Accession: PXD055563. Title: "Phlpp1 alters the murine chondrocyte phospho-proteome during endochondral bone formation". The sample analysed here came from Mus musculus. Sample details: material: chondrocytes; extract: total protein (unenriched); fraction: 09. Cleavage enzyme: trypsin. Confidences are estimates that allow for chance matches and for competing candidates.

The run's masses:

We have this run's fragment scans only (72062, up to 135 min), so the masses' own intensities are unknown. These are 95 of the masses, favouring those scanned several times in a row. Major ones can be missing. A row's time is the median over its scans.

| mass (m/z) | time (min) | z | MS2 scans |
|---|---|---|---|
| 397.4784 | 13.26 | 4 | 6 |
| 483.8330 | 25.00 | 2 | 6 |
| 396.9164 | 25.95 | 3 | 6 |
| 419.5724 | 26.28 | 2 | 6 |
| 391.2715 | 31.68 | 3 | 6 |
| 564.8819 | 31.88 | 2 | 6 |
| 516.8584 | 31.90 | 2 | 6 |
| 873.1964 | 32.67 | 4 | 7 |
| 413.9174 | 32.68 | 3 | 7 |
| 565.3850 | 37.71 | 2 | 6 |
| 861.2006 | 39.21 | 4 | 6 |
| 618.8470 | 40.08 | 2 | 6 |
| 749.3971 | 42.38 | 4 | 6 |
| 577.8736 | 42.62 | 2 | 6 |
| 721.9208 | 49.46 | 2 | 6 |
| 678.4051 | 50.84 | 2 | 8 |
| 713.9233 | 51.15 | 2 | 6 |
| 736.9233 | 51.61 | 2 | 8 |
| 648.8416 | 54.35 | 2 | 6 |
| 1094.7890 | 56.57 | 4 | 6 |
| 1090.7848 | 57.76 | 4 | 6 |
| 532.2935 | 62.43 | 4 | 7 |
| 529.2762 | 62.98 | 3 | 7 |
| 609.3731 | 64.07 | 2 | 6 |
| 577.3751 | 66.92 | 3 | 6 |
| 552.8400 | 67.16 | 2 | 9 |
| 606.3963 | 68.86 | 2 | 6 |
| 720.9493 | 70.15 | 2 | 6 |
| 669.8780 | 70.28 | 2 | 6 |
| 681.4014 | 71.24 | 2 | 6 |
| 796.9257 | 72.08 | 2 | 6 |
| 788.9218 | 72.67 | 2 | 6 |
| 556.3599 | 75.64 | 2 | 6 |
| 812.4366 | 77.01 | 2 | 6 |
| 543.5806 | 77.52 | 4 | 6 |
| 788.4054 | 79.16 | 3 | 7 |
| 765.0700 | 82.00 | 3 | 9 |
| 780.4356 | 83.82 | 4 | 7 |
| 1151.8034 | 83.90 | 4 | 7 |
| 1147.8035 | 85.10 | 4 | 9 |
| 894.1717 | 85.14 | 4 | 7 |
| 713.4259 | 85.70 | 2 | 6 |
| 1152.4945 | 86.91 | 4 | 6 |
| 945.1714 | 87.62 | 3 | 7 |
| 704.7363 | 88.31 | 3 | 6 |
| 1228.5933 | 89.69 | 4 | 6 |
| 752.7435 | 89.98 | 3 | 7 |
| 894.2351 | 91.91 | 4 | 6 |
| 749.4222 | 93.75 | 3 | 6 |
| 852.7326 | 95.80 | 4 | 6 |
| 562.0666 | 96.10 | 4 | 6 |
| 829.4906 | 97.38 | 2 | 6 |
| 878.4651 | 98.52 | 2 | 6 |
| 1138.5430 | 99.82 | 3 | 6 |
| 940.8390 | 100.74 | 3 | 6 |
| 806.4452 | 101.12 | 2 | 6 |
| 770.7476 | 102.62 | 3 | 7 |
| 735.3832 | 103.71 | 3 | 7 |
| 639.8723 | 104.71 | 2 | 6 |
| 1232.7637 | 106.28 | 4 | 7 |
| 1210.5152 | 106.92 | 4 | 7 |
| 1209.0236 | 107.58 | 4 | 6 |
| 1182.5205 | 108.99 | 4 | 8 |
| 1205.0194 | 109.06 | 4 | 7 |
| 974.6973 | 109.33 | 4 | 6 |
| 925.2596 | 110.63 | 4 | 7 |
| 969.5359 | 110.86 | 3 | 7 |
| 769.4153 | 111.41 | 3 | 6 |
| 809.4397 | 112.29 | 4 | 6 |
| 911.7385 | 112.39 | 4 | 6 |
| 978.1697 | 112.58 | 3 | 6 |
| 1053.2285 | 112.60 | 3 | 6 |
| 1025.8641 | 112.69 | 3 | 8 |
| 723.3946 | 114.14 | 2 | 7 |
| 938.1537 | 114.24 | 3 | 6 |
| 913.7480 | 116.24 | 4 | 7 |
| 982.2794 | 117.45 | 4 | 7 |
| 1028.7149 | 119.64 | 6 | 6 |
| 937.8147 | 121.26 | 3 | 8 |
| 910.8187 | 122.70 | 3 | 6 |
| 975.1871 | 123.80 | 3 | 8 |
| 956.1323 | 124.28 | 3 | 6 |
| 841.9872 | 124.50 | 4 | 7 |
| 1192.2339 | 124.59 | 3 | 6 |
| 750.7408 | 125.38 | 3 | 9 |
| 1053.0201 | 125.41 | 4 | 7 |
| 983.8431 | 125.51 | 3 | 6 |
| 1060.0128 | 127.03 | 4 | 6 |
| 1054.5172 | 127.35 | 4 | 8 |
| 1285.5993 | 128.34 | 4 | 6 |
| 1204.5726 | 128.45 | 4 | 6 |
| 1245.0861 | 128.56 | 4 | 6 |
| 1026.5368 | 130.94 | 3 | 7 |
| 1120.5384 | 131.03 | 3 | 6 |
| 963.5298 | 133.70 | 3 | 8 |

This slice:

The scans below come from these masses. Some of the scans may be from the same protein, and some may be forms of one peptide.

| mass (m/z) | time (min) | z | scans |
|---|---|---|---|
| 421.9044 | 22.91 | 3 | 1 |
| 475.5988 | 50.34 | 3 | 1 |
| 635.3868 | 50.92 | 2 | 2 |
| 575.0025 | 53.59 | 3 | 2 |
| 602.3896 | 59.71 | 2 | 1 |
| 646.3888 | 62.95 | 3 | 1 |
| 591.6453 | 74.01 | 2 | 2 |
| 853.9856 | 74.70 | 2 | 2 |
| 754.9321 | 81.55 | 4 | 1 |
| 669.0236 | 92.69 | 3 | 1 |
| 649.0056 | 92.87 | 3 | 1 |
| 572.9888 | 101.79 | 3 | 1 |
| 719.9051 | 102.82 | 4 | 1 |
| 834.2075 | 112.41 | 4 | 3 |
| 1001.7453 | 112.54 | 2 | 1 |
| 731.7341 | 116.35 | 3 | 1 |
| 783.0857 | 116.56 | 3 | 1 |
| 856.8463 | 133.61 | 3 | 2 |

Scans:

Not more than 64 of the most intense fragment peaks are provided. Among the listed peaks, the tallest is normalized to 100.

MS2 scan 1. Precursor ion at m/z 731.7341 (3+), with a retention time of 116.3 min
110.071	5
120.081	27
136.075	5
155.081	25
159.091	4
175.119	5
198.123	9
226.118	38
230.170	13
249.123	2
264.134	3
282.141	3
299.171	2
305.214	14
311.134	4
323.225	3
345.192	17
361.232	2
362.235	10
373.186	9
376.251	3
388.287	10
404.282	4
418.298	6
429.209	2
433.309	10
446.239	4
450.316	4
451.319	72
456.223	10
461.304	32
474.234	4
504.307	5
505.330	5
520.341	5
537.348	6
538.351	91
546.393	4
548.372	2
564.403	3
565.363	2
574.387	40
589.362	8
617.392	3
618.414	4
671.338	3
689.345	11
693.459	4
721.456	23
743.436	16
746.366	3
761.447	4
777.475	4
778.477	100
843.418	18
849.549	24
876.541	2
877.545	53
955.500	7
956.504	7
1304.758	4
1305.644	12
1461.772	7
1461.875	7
Match: (+304.21)-GVLFGVPGAFTPGC(+47.98)SK(+304.21) [0.90]
Protein: Peroxiredoxin-5, mitochondrial (Prdx5, P99029)
Marked peaks: 120.081: immonium F, 155.081: internal PG, 226.118: internal PGA, 249.123: internal FT, 305.214: intact tag, 362.235: b1, 373.186: internal PGAF, 433.309: a2, 451.319: y1, 461.304: b2, 474.234: internal PGAFT, 520.341: y2-H2O, 538.351: y2, 546.393: a3, 574.387: b3, 671.338: y3-H2O, 689.345: y3, 693.459: a4, 721.456: b4, 746.366: y4, 778.477: b5, 843.418: y5, 849.549: a6, 877.545: b6

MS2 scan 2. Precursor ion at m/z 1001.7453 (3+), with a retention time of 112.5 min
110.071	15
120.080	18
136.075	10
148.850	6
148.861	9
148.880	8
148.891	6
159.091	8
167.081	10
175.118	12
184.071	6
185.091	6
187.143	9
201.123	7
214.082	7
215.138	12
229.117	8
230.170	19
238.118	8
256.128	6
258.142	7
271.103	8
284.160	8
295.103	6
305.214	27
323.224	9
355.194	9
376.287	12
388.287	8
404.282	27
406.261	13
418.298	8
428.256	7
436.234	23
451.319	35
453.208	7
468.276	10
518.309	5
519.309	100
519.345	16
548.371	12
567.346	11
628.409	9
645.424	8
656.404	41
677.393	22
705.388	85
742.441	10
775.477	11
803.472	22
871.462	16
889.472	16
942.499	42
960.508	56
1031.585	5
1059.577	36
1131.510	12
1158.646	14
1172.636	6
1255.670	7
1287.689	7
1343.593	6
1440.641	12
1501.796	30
Match: no peptide assigned

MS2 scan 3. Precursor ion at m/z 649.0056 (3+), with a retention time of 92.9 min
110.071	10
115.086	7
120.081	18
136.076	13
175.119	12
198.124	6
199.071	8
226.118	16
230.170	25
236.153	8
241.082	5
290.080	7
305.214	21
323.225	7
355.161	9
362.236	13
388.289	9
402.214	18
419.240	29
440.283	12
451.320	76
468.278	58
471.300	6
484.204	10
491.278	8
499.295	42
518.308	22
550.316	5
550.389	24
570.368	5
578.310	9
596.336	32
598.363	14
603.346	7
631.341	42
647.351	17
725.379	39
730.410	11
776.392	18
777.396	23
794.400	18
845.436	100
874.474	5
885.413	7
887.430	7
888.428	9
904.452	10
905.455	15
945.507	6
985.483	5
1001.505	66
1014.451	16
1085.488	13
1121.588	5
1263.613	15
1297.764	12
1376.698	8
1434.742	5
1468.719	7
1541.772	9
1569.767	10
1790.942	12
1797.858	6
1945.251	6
Match: (+304.21)-YYVDVPQEEVPFR [0.99]
Protein: Tubulin-specific chaperone cofactor E-like protein (Tbcel, Q8C5W3)
Marked peaks: 120.081: immonium F, 136.076: immonium Y, 175.119: y1, 198.124: internal PQ-CO, 226.118: internal PQ, 305.214: intact tag, 355.161: internal PQE, 402.214: y3-NH3, 419.240: y3, 440.283: a1, 468.278: b1, 484.204: internal PQEE, 518.308: y4, 603.346: a2, 631.341: b2, 647.351: y5, 730.410: b3, 776.392: y6, 845.436: b4, 887.430: y7-NH3, 904.452: y7, 1001.505: y8

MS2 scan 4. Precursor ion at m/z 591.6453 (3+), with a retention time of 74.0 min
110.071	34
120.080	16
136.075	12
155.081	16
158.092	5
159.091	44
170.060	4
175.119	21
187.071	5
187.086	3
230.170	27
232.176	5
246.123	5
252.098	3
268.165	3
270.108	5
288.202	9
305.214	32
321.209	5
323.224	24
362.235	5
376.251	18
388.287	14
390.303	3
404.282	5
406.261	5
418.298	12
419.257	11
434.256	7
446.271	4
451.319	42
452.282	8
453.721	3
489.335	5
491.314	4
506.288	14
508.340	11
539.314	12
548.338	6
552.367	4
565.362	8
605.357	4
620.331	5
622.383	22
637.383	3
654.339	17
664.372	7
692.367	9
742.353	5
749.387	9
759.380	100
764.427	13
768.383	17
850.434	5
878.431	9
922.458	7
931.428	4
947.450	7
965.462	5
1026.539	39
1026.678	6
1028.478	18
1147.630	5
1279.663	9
Match: (+304.21)-NSWGESWGNK(+304.21) [0.99]
Protein: Cathepsin K (Ctsk, P55097)
Marked peaks: 159.091: immonium W, 305.214: intact tag, 419.257: b1, 451.319: y1, 506.288: b2, 548.338: y2-NH3, 565.362: y2, 605.357: y3-NH3, 622.383: y3, 664.372: a3, 692.367: b3, 749.387: b4, 850.434: a5, 878.431: b5, 947.450: b6-H2O, 965.462: b6

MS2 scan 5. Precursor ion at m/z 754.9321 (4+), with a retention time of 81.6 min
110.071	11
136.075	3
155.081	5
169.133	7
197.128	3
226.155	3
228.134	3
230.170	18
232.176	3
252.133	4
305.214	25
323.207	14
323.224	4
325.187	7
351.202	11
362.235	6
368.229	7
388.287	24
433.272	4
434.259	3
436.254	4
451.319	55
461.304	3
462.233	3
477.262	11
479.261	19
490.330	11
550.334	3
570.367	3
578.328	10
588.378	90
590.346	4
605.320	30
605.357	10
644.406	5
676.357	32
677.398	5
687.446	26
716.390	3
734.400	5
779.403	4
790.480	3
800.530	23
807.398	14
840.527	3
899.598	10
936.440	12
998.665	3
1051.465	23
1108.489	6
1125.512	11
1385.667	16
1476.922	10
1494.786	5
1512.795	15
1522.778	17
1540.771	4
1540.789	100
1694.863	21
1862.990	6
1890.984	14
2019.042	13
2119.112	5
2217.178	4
Match: (+304.21)-GAGDAMEN(+0.98)GK(+304.21)PGPVQVVLVHK(+304.21) [0.99]
Protein: Atlastin-3 (Atl3, Q91YH5)
Marked peaks: 110.071: immonium H, 155.081: internal PG, 169.133: internal PV-CO, 197.128: internal PV, 228.134: internal VQ, 252.133: internal PGP, 305.214: intact tag, 325.187: internal PVQ, 351.202: internal PGPV, 362.235: b1, 433.272: b2, 451.319: y1, 479.261: internal PGPVQ, 490.330: internal GK(+304.21), 570.367: y2-H2O, 578.328: internal PGPVQV, 588.378: y2, 605.320: b4, 605.357: internal N(+0.98)GK(+304.21), 644.406: internal GK(+304.21)PG, 676.357: b5, 687.446: y3, 734.400: internal EN(+0.98)GK(+304.21), 779.403: a6, 800.530: y4, 807.398: b6, 899.598: y5, 936.440: b7, 998.665: y6, 1051.465: b8, 1108.489: b9, 1476.922: y11, 1512.795: a10, 1522.778: b10-H2O, 1540.789: b10, 1694.863: b12, 1862.990: a14, 1890.984: b14, 2019.042: b15, 2217.178: b17

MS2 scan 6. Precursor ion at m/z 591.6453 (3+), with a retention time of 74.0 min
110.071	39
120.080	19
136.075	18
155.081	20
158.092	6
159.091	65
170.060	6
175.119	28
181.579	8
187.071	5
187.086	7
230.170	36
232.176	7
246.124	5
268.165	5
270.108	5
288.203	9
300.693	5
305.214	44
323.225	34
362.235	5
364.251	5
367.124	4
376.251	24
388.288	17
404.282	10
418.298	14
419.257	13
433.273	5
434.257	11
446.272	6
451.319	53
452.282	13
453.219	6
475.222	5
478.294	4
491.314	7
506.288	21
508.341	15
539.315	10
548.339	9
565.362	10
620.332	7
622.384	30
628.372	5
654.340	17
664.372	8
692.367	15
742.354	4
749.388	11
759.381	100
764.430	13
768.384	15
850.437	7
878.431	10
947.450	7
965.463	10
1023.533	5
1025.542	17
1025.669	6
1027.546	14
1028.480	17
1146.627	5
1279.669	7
The same precursor as scan 4 and at about the same time. Shared peaks include that scan's b2, b3, b4, b5, b6, y1, y2 and y3.
Match: (+304.21)-NSWGESWGNK(+304.21) [0.99]
Protein: Cathepsin K (Ctsk, P55097)
Marked peaks: 159.091: immonium W, 305.214: intact tag, 419.257: b1, 451.319: y1, 478.294: a2, 506.288: b2, 548.339: y2-NH3, 565.362: y2, 622.384: y3, 664.372: a3, 692.367: b3, 749.388: b4, 850.437: a5, 878.431: b5, 947.450: b6-H2O, 965.463: b6

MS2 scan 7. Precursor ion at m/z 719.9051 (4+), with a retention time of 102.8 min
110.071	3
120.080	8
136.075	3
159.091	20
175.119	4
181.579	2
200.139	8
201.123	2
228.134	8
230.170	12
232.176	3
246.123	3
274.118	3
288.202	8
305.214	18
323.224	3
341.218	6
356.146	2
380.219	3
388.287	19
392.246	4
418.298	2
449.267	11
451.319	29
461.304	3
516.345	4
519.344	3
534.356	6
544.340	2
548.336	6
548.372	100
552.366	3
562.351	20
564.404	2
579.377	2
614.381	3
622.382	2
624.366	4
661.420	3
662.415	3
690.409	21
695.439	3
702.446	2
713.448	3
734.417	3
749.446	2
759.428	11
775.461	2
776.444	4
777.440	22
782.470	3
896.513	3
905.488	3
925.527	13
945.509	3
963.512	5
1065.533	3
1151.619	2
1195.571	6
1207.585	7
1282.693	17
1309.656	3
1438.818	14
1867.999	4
Match: (+304.21)-SGLQSWEDIDK(+304.21)LNSFPK(+304.21) [0.99]
Protein: Tubulin-specific chaperone cofactor E-like protein (Tbcel, Q8C5W3)
Marked peaks: 120.080: immonium F, 159.091: immonium W, 200.139: internal LN-CO, 228.134: internal LN, 246.123: internal SW-CO, 274.118: internal SW, 305.214: intact tag, 392.246: b1, 449.267: b2, 451.319: y1, 534.356: a3, 544.340: b3-H2O, 548.336: internal DK(+304.21), 548.372: y2, 562.351: b3, 661.420: internal IDK(+304.21), 662.415: a4, 690.409: b4, 695.439: y3, 749.446: a5, 759.428: b5-H2O, 775.461: internal DK(+304.21)LN, 776.444: internal DIDK(+304.21), 777.440: b5, 782.470: y4, 896.513: y5, 945.509: b6-H2O, 963.512: b6, 1207.585: b8, 1867.999: b11

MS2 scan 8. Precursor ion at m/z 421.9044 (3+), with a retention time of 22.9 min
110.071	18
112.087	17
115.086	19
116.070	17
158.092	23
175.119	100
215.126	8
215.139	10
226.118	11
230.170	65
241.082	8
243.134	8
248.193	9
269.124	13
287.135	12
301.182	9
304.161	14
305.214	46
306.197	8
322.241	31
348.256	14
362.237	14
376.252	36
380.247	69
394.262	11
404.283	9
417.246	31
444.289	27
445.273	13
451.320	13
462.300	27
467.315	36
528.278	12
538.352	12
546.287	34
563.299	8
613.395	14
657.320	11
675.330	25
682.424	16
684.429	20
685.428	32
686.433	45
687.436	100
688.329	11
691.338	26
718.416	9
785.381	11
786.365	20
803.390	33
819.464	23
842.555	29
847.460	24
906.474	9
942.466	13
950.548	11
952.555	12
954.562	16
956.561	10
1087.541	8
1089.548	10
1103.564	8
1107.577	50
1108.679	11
Match: (+304.21)-RQEELER [0.99]
Protein: Secretory carrier-associated membrane protein 1 (Scamp1, Q8K021)
Marked peaks: 112.087: immonium R-NH3, 158.092: y1-NH3, 175.119: y1, 287.135: y2-NH3, 304.161: y2, 305.214: intact tag, 417.246: y3, 528.278: y4-H2O, 546.287: y4, 657.320: y5-H2O, 675.330: y5, 718.416: b3, 785.381: y6-H2O, 786.365: y6-NH3, 803.390: y6, 819.464: a4, 847.460: b4

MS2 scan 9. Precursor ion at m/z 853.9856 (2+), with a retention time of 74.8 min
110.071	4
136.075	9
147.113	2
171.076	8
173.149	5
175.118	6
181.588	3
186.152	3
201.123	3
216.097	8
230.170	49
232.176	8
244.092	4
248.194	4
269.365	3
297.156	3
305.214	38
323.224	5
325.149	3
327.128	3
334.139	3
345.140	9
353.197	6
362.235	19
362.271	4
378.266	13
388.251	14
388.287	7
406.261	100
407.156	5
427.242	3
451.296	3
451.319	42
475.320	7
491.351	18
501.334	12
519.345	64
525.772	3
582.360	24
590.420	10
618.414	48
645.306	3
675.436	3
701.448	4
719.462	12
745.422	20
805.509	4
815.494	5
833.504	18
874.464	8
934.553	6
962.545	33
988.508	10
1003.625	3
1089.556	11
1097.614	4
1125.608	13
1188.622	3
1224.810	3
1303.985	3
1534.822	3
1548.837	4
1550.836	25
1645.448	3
Match: (+304.21)-TIVTNEYMK(+304.21) [0.99]
Protein: Phosphatidylinositol transfer protein beta isoform (Pitpnb, P53811)
Marked peaks: 136.075: immonium Y, 201.123: internal VT, 216.097: internal TN, 244.092: internal NE, 305.214: intact tag, 327.128: internal TNE-H2O, 345.140: internal TNE, 378.266: a1, 406.261: b1, 407.156: internal NEY, 451.319: y1, 491.351: a2, 501.334: b2-H2O, 519.345: b2, 582.360: y2, 590.420: a3, 618.414: b3, 701.448: b4-H2O, 719.462: b4, 745.422: y3, 805.509: a5, 815.494: b5-H2O, 833.504: b5, 874.464: y4, 934.553: a6, 962.545: b6, 988.508: y5, 1089.556: y6, 1097.614: a7, 1125.608: b7, 1188.622: y7

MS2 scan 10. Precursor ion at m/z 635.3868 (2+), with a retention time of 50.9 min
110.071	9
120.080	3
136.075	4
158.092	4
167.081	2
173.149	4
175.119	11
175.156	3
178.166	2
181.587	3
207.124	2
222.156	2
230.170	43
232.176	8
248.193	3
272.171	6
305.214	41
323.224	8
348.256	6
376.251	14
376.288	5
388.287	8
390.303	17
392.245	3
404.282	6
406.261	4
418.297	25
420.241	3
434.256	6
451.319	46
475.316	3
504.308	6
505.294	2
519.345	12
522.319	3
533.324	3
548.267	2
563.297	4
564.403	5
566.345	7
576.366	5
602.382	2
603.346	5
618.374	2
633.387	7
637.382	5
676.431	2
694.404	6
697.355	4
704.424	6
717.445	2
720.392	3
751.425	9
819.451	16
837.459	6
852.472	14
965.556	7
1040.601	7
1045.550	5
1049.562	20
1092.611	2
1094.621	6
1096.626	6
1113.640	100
Match: (+304.21)-LTGGADK(+304.21) [0.99]
Protein: Nuclear protein localization protein 4 homolog (Nploc4, P60670) (or a close relative)
Marked peaks: 305.214: intact tag, 390.303: a1, 418.297: b1, 451.319: y1, 519.345: b2, 566.345: y2, 576.366: b3, 633.387: b4, 637.382: y3, 676.431: a5, 694.404: y4, 704.424: b5, 751.425: y5, 819.451: b6, 852.472: y6

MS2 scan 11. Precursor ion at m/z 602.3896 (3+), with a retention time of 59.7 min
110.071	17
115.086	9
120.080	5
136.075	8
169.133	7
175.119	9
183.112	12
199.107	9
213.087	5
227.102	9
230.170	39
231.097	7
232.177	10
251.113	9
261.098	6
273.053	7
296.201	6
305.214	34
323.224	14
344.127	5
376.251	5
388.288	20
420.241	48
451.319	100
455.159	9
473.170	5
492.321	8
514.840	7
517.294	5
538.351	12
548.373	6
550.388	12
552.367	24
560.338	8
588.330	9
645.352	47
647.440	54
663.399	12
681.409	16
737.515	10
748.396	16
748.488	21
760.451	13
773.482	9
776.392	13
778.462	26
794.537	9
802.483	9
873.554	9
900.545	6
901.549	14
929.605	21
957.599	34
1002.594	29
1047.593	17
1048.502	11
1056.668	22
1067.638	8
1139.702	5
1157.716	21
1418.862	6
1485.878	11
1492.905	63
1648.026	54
Match: (+304.21)-K(+304.21)GYVTPVK(+304.21) with an M+1 precursor [0.99]
Protein: Cathepsin K (Ctsk, P55097)
Marked peaks: 136.075: immonium Y, 305.214: intact tag, 451.319: y1, 550.388: y2, 647.440: y3, 737.515: b1, 748.488: y4, 794.537: b2, 929.605: a3, 957.599: b3, 1056.668: b4, 1067.638: y7, 1139.702: b5-H2O, 1157.716: b5

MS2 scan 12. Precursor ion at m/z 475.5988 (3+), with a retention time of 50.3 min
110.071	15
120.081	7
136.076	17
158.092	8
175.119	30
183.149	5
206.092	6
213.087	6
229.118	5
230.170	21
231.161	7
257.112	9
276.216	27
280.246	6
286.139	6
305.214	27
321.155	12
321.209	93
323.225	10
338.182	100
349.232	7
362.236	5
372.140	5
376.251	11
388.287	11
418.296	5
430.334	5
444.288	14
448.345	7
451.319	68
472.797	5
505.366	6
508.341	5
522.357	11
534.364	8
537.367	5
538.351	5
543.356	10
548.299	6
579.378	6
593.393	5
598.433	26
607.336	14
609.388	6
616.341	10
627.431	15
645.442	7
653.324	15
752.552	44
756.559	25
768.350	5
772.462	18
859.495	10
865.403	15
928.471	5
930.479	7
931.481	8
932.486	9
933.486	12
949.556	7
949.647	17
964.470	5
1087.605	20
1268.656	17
Match: (+304.21)-RVPDSIDYR [0.99]
Protein: Cathepsin K (Ctsk, P55097)
Marked peaks: 136.076: immonium Y, 158.092: y1-NH3, 175.119: y1, 231.161: b1++, 305.214: intact tag, 321.155: y2-NH3, 338.182: y2, 543.356: b2-NH3, 653.324: y5, 768.350: y6, 772.462: b4, 859.495: b5, 865.403: y7, 964.470: y8, 1087.605: b7

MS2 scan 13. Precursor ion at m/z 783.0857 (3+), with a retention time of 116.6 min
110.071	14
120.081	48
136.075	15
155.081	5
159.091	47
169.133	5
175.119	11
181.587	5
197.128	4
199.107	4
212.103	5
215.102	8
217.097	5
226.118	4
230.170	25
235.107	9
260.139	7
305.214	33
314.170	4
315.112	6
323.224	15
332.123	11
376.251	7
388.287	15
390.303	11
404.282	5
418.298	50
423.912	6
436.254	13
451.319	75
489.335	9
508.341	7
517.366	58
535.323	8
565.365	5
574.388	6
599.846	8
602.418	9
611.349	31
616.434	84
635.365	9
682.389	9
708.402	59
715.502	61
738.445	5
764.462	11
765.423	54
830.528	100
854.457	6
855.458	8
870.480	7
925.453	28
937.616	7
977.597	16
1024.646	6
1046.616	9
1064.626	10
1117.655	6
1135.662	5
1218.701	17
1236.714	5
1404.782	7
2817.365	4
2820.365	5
Match: (+304.21)-LVVVDFSATWC(+57.02)GPC(+57.02)K(+304.21) [0.99]
Protein: Thioredoxin (Txn, P10639)
Marked peaks: 120.081: immonium F, 155.081: internal GP, 159.091: immonium W, 215.102: internal VD, 217.097: internal FS-H2O, 235.107: internal FS, 305.214: intact tag, 314.170: internal VVD, 315.112: internal C(+57.02)GP, 390.303: a1, 418.298: b1, 451.319: y1, 517.366: b2, 611.349: y2, 616.434: b3, 708.402: y3, 715.502: b4, 765.423: y4, 830.528: b5, 925.453: y5, 977.597: b6, 1046.616: b7-H2O, 1064.626: b7, 1117.655: b8-H2O, 1135.662: b8, 1218.701: b9-H2O, 1236.714: b9, 1404.782: b10-H2O

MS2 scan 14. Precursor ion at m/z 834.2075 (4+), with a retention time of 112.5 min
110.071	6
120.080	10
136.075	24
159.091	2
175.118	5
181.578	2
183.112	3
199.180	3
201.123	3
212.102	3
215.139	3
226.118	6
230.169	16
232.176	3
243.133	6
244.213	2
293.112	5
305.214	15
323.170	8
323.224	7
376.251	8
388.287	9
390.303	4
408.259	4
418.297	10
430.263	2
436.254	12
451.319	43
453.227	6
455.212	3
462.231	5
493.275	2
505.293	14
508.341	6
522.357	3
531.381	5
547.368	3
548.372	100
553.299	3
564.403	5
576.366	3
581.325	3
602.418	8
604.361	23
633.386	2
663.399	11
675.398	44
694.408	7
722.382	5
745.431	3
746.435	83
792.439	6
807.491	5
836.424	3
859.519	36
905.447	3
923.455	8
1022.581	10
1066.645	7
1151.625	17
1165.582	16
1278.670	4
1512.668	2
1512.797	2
Match: (+304.21)-AEVAAIYEPPQIGTQNSLELLEDPK(+304.21) [0.99]
Protein: Nuclear protein localization protein 4 homolog (Nploc4, P60670)
Marked peaks: 136.075: immonium Y, 183.112: internal SL-H2O, 201.123: internal SL, 215.139: internal LE-CO, 226.118: internal PQ, 243.133: internal LE, 293.112: internal YE, 305.214: intact tag, 323.170: internal PPQ, 376.251: b1, 436.254: internal PPQI, 451.319: y1, 455.212: internal LEDP, 493.275: internal PPQIG, 505.293: b2, 548.372: y2, 576.366: a3, 604.361: b3, 663.399: y3, 675.398: b4, 746.435: b5, 792.439: y4, 859.519: b6, 1022.581: b7, 1151.625: b8

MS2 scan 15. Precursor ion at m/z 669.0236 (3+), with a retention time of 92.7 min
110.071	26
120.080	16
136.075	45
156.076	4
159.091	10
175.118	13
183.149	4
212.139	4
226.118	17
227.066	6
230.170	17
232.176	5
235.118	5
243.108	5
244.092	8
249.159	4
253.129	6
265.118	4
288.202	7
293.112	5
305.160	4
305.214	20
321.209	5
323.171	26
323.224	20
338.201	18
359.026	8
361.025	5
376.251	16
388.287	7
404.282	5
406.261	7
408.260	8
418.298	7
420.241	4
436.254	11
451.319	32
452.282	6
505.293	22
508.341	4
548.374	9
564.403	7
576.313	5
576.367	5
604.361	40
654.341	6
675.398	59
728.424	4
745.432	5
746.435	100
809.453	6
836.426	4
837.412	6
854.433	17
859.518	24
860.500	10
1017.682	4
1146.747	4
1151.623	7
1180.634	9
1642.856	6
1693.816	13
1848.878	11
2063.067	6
Against scan 14, the neutral mass is about 1328.75 Da lighter. Shared peaks include that scan's b1, b2, b3, b4, b5, b6 and b8.
Match: (+304.21)-AEVAAIYEPPQIGTQN [0.90]
Protein: Nuclear protein localization protein 4 homolog (Nploc4, P60670)
Marked peaks: 136.075: immonium Y, 226.118: internal PQ, 243.108: y2-H2O, 244.092: y2-NH3, 265.118: internal YE-CO, 293.112: internal YE, 305.214: intact tag, 323.171: internal PPQ, 376.251: b1, 436.254: internal PPQI, 505.293: b2, 576.367: a3, 604.361: b3, 675.398: b4, 728.424: b5-H2O, 746.435: b5, 836.426: y8-H2O, 837.412: y8-NH3, 854.433: y8, 859.518: b6, 1151.623: b8

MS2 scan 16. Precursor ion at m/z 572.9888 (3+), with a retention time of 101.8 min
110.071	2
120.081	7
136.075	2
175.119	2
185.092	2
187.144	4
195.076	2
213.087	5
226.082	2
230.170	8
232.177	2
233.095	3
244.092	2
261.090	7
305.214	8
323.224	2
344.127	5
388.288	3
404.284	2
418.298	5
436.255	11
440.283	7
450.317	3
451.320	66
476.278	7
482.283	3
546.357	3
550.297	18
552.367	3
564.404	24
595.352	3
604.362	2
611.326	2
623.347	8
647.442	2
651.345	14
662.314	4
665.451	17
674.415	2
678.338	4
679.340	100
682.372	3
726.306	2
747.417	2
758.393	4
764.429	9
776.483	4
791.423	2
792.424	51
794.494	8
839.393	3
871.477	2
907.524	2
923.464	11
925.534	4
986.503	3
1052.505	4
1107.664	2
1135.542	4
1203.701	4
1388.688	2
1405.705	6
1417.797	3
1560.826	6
Match: (+304.21)-MNEIMETLK(+304.21) [0.99]
Protein: BRCA2 and CDKN1A-interacting protein (Bccip, Q9CWI3)
Marked peaks: 226.082: internal NE-H2O, 233.095: internal ME-CO, 244.092: internal NE, 261.090: internal ME, 305.214: intact tag, 436.255: b1, 451.320: y1, 550.297: b2, 564.404: y2, 647.442: y3-H2O, 651.345: a3, 662.314: b3-NH3, 665.451: y3, 679.340: b3, 764.429: a4, 776.483: y4-H2O, 792.424: b4, 794.494: y4, 907.524: y5-H2O, 923.464: b5, 925.534: y5, 1052.505: b6, 1135.542: b7-H2O

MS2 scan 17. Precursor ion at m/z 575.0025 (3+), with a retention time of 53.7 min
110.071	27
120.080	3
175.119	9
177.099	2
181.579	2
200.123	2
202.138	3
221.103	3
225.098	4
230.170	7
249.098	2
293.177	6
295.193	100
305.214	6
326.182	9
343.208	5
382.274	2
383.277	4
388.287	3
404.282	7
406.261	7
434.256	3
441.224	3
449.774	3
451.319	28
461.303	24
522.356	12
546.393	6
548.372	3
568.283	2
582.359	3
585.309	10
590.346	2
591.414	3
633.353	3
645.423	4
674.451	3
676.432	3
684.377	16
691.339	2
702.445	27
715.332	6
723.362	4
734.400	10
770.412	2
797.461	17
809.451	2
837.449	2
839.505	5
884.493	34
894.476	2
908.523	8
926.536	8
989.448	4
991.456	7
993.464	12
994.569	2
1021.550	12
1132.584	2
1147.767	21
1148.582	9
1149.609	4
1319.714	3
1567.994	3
Match: (+304.21)-VGIQHSLVNQPAR [0.99]
Protein: Polymerase delta-interacting protein 3 (Poldip3, Q3UDD3)
Marked peaks: 110.071: immonium H, 175.119: y1, 225.098: internal HS, 305.214: intact tag, 326.182: y3-NH3, 343.208: y3, 404.282: b1, 461.303: b2, 546.393: a3, 568.283: y5-NH3, 585.309: y5, 674.451: a4, 684.377: y6, 702.445: b4, 797.461: y7, 839.505: b5, 884.493: y8, 908.523: b6-H2O, 926.536: b6, 1021.550: y9, 1132.584: y10-NH3, 1149.609: y10, 1319.714: y12

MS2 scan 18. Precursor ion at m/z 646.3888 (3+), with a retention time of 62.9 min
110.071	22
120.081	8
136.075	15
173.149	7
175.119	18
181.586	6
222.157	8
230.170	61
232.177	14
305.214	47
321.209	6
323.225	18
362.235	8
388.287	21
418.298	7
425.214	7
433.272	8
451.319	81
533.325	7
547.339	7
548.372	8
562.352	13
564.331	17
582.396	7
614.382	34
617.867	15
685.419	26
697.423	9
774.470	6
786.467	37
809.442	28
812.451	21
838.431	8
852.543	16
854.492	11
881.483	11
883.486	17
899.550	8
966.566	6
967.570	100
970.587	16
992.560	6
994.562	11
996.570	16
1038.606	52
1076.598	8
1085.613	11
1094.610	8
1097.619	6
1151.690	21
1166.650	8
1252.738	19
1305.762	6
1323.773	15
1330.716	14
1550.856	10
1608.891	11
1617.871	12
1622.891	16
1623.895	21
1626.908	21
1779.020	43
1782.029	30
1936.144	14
Match: (+304.21)-K(+304.21)DDAITAYK(+304.21) [0.99]
Protein: Polymerase delta-interacting protein 3 (Poldip3, Q3UDD3)
Marked peaks: 136.075: immonium Y, 305.214: intact tag, 451.319: y1, 614.382: y2, 617.867: b6-H2O++, 685.419: y3, 786.467: y4, 852.543: b2, 899.550: y5, 967.570: b3, 970.587: y6, 1038.606: b4, 1085.613: y7, 1151.690: b5, 1252.738: b6, 1305.762: b7-H2O, 1323.773: b7

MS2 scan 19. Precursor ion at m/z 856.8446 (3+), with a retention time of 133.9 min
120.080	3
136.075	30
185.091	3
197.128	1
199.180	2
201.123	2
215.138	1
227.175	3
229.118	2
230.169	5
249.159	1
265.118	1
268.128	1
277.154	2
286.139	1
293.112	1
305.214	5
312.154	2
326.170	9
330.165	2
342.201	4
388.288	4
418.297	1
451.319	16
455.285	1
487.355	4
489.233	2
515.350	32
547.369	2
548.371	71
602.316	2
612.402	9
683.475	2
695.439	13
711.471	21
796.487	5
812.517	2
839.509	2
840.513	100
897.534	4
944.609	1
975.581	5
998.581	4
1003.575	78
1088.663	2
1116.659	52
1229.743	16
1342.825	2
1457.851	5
Match: (+304.21)-PLPVEYLIIDITTTFPK(+304.21) [0.99]
Protein: Nuclear protein localization protein 4 homolog (Nploc4, P60670)
Marked peaks: 120.080: immonium F, 136.075: immonium Y, 197.128: internal PV, 199.180: internal LI-CO, 201.123: internal VE-CO, 215.138: internal IT, 227.175: internal LI, 229.118: internal VE, 249.159: internal YL-CO, 265.118: internal EY-CO, 277.154: internal YL, 293.112: internal EY, 305.214: intact tag, 312.154: internal DIT-H2O, 326.170: internal PVE, 330.165: internal DIT, 342.201: internal IID, 451.319: y1, 455.285: internal LIID, 487.355: a2, 489.233: internal PVEY, 515.350: b2, 548.371: y2, 602.316: internal PVEYL, 612.402: b3, 683.475: a4, 695.439: y3, 711.471: b4, 796.487: y4, 812.517: a5, 840.513: b5, 897.534: y5, 975.581: a6, 998.581: y6, 1003.575: b6, 1088.663: a7, 1116.659: b7, 1229.743: b8, 1342.825: b9, 1457.851: b10

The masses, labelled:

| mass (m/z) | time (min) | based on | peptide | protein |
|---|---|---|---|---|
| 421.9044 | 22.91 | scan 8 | (+304.21)-RQEELER | Scamp1 |
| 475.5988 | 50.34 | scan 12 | (+304.21)-RVPDSIDYR | Ctsk |
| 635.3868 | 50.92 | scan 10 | (+304.21)-LTGGADK(+304.21) | Nploc4 (or a close relative) |
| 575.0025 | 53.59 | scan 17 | (+304.21)-VGIQHSLVNQPAR | Poldip3 |
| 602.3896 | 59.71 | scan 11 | (+304.21)-K(+304.21)GYVTPVK(+304.21) with an M+1 precursor | Ctsk |
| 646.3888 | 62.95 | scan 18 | (+304.21)-K(+304.21)DDAITAYK(+304.21) | Poldip3 |
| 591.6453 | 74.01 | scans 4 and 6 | (+304.21)-NSWGESWGNK(+304.21) | Ctsk |
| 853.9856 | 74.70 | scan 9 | (+304.21)-TIVTNEYMK(+304.21) | Pitpnb |
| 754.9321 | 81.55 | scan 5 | (+304.21)-GAGDAMEN(+0.98)GK(+304.21)PGPVQVVLVHK(+304.21) | Atl3 |
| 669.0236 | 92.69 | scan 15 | (+304.21)-AEVAAIYEPPQIGTQN | Nploc4 |
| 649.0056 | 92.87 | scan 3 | (+304.21)-YYVDVPQEEVPFR | Tbcel |
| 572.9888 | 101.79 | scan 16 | (+304.21)-MNEIMETLK(+304.21) | Bccip |
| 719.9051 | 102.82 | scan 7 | (+304.21)-SGLQSWEDIDK(+304.21)LNSFPK(+304.21) | Tbcel |
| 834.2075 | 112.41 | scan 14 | (+304.21)-AEVAAIYEPPQIGTQNSLELLEDPK(+304.21) | Nploc4 |
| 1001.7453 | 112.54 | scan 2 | unlabelled | - |
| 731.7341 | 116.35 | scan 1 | (+304.21)-GVLFGVPGAFTPGC(+47.98)SK(+304.21) | Prdx5 |
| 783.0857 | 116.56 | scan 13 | (+304.21)-LVVVDFSATWC(+57.02)GPC(+57.02)K(+304.21) | Txn |
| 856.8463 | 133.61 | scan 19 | (+304.21)-PLPVEYLIIDITTTFPK(+304.21) | Nploc4 |

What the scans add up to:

- Scans 3 and 7: 2 peptides of Tubulin-specific chaperone cofactor E-like protein (Tbcel, Q8C5W3). These scans cover residues 237-253 and 307-319 of its 424 residues.
- Scans 4, 6, 11 and 12: 3 peptides of Cathepsin K (Ctsk, P55097). These scans cover residues 114-122, 124-131 and 296-305 of its 329 residues.
- Scans 10, 14, 15 and 19: 4 peptides of Nuclear protein localization protein 4 homolog (Nploc4, P60670). These scans cover residues 171-177, 268-292 and 442-458 of its 608 residues. 1 of the peptides could also come from a close relative.
- Scans 17 and 18: 2 peptides of Polymerase delta-interacting protein 3 (Poldip3, Q3UDD3). These scans cover residues 34-46 and 295-303 of its 391 residues.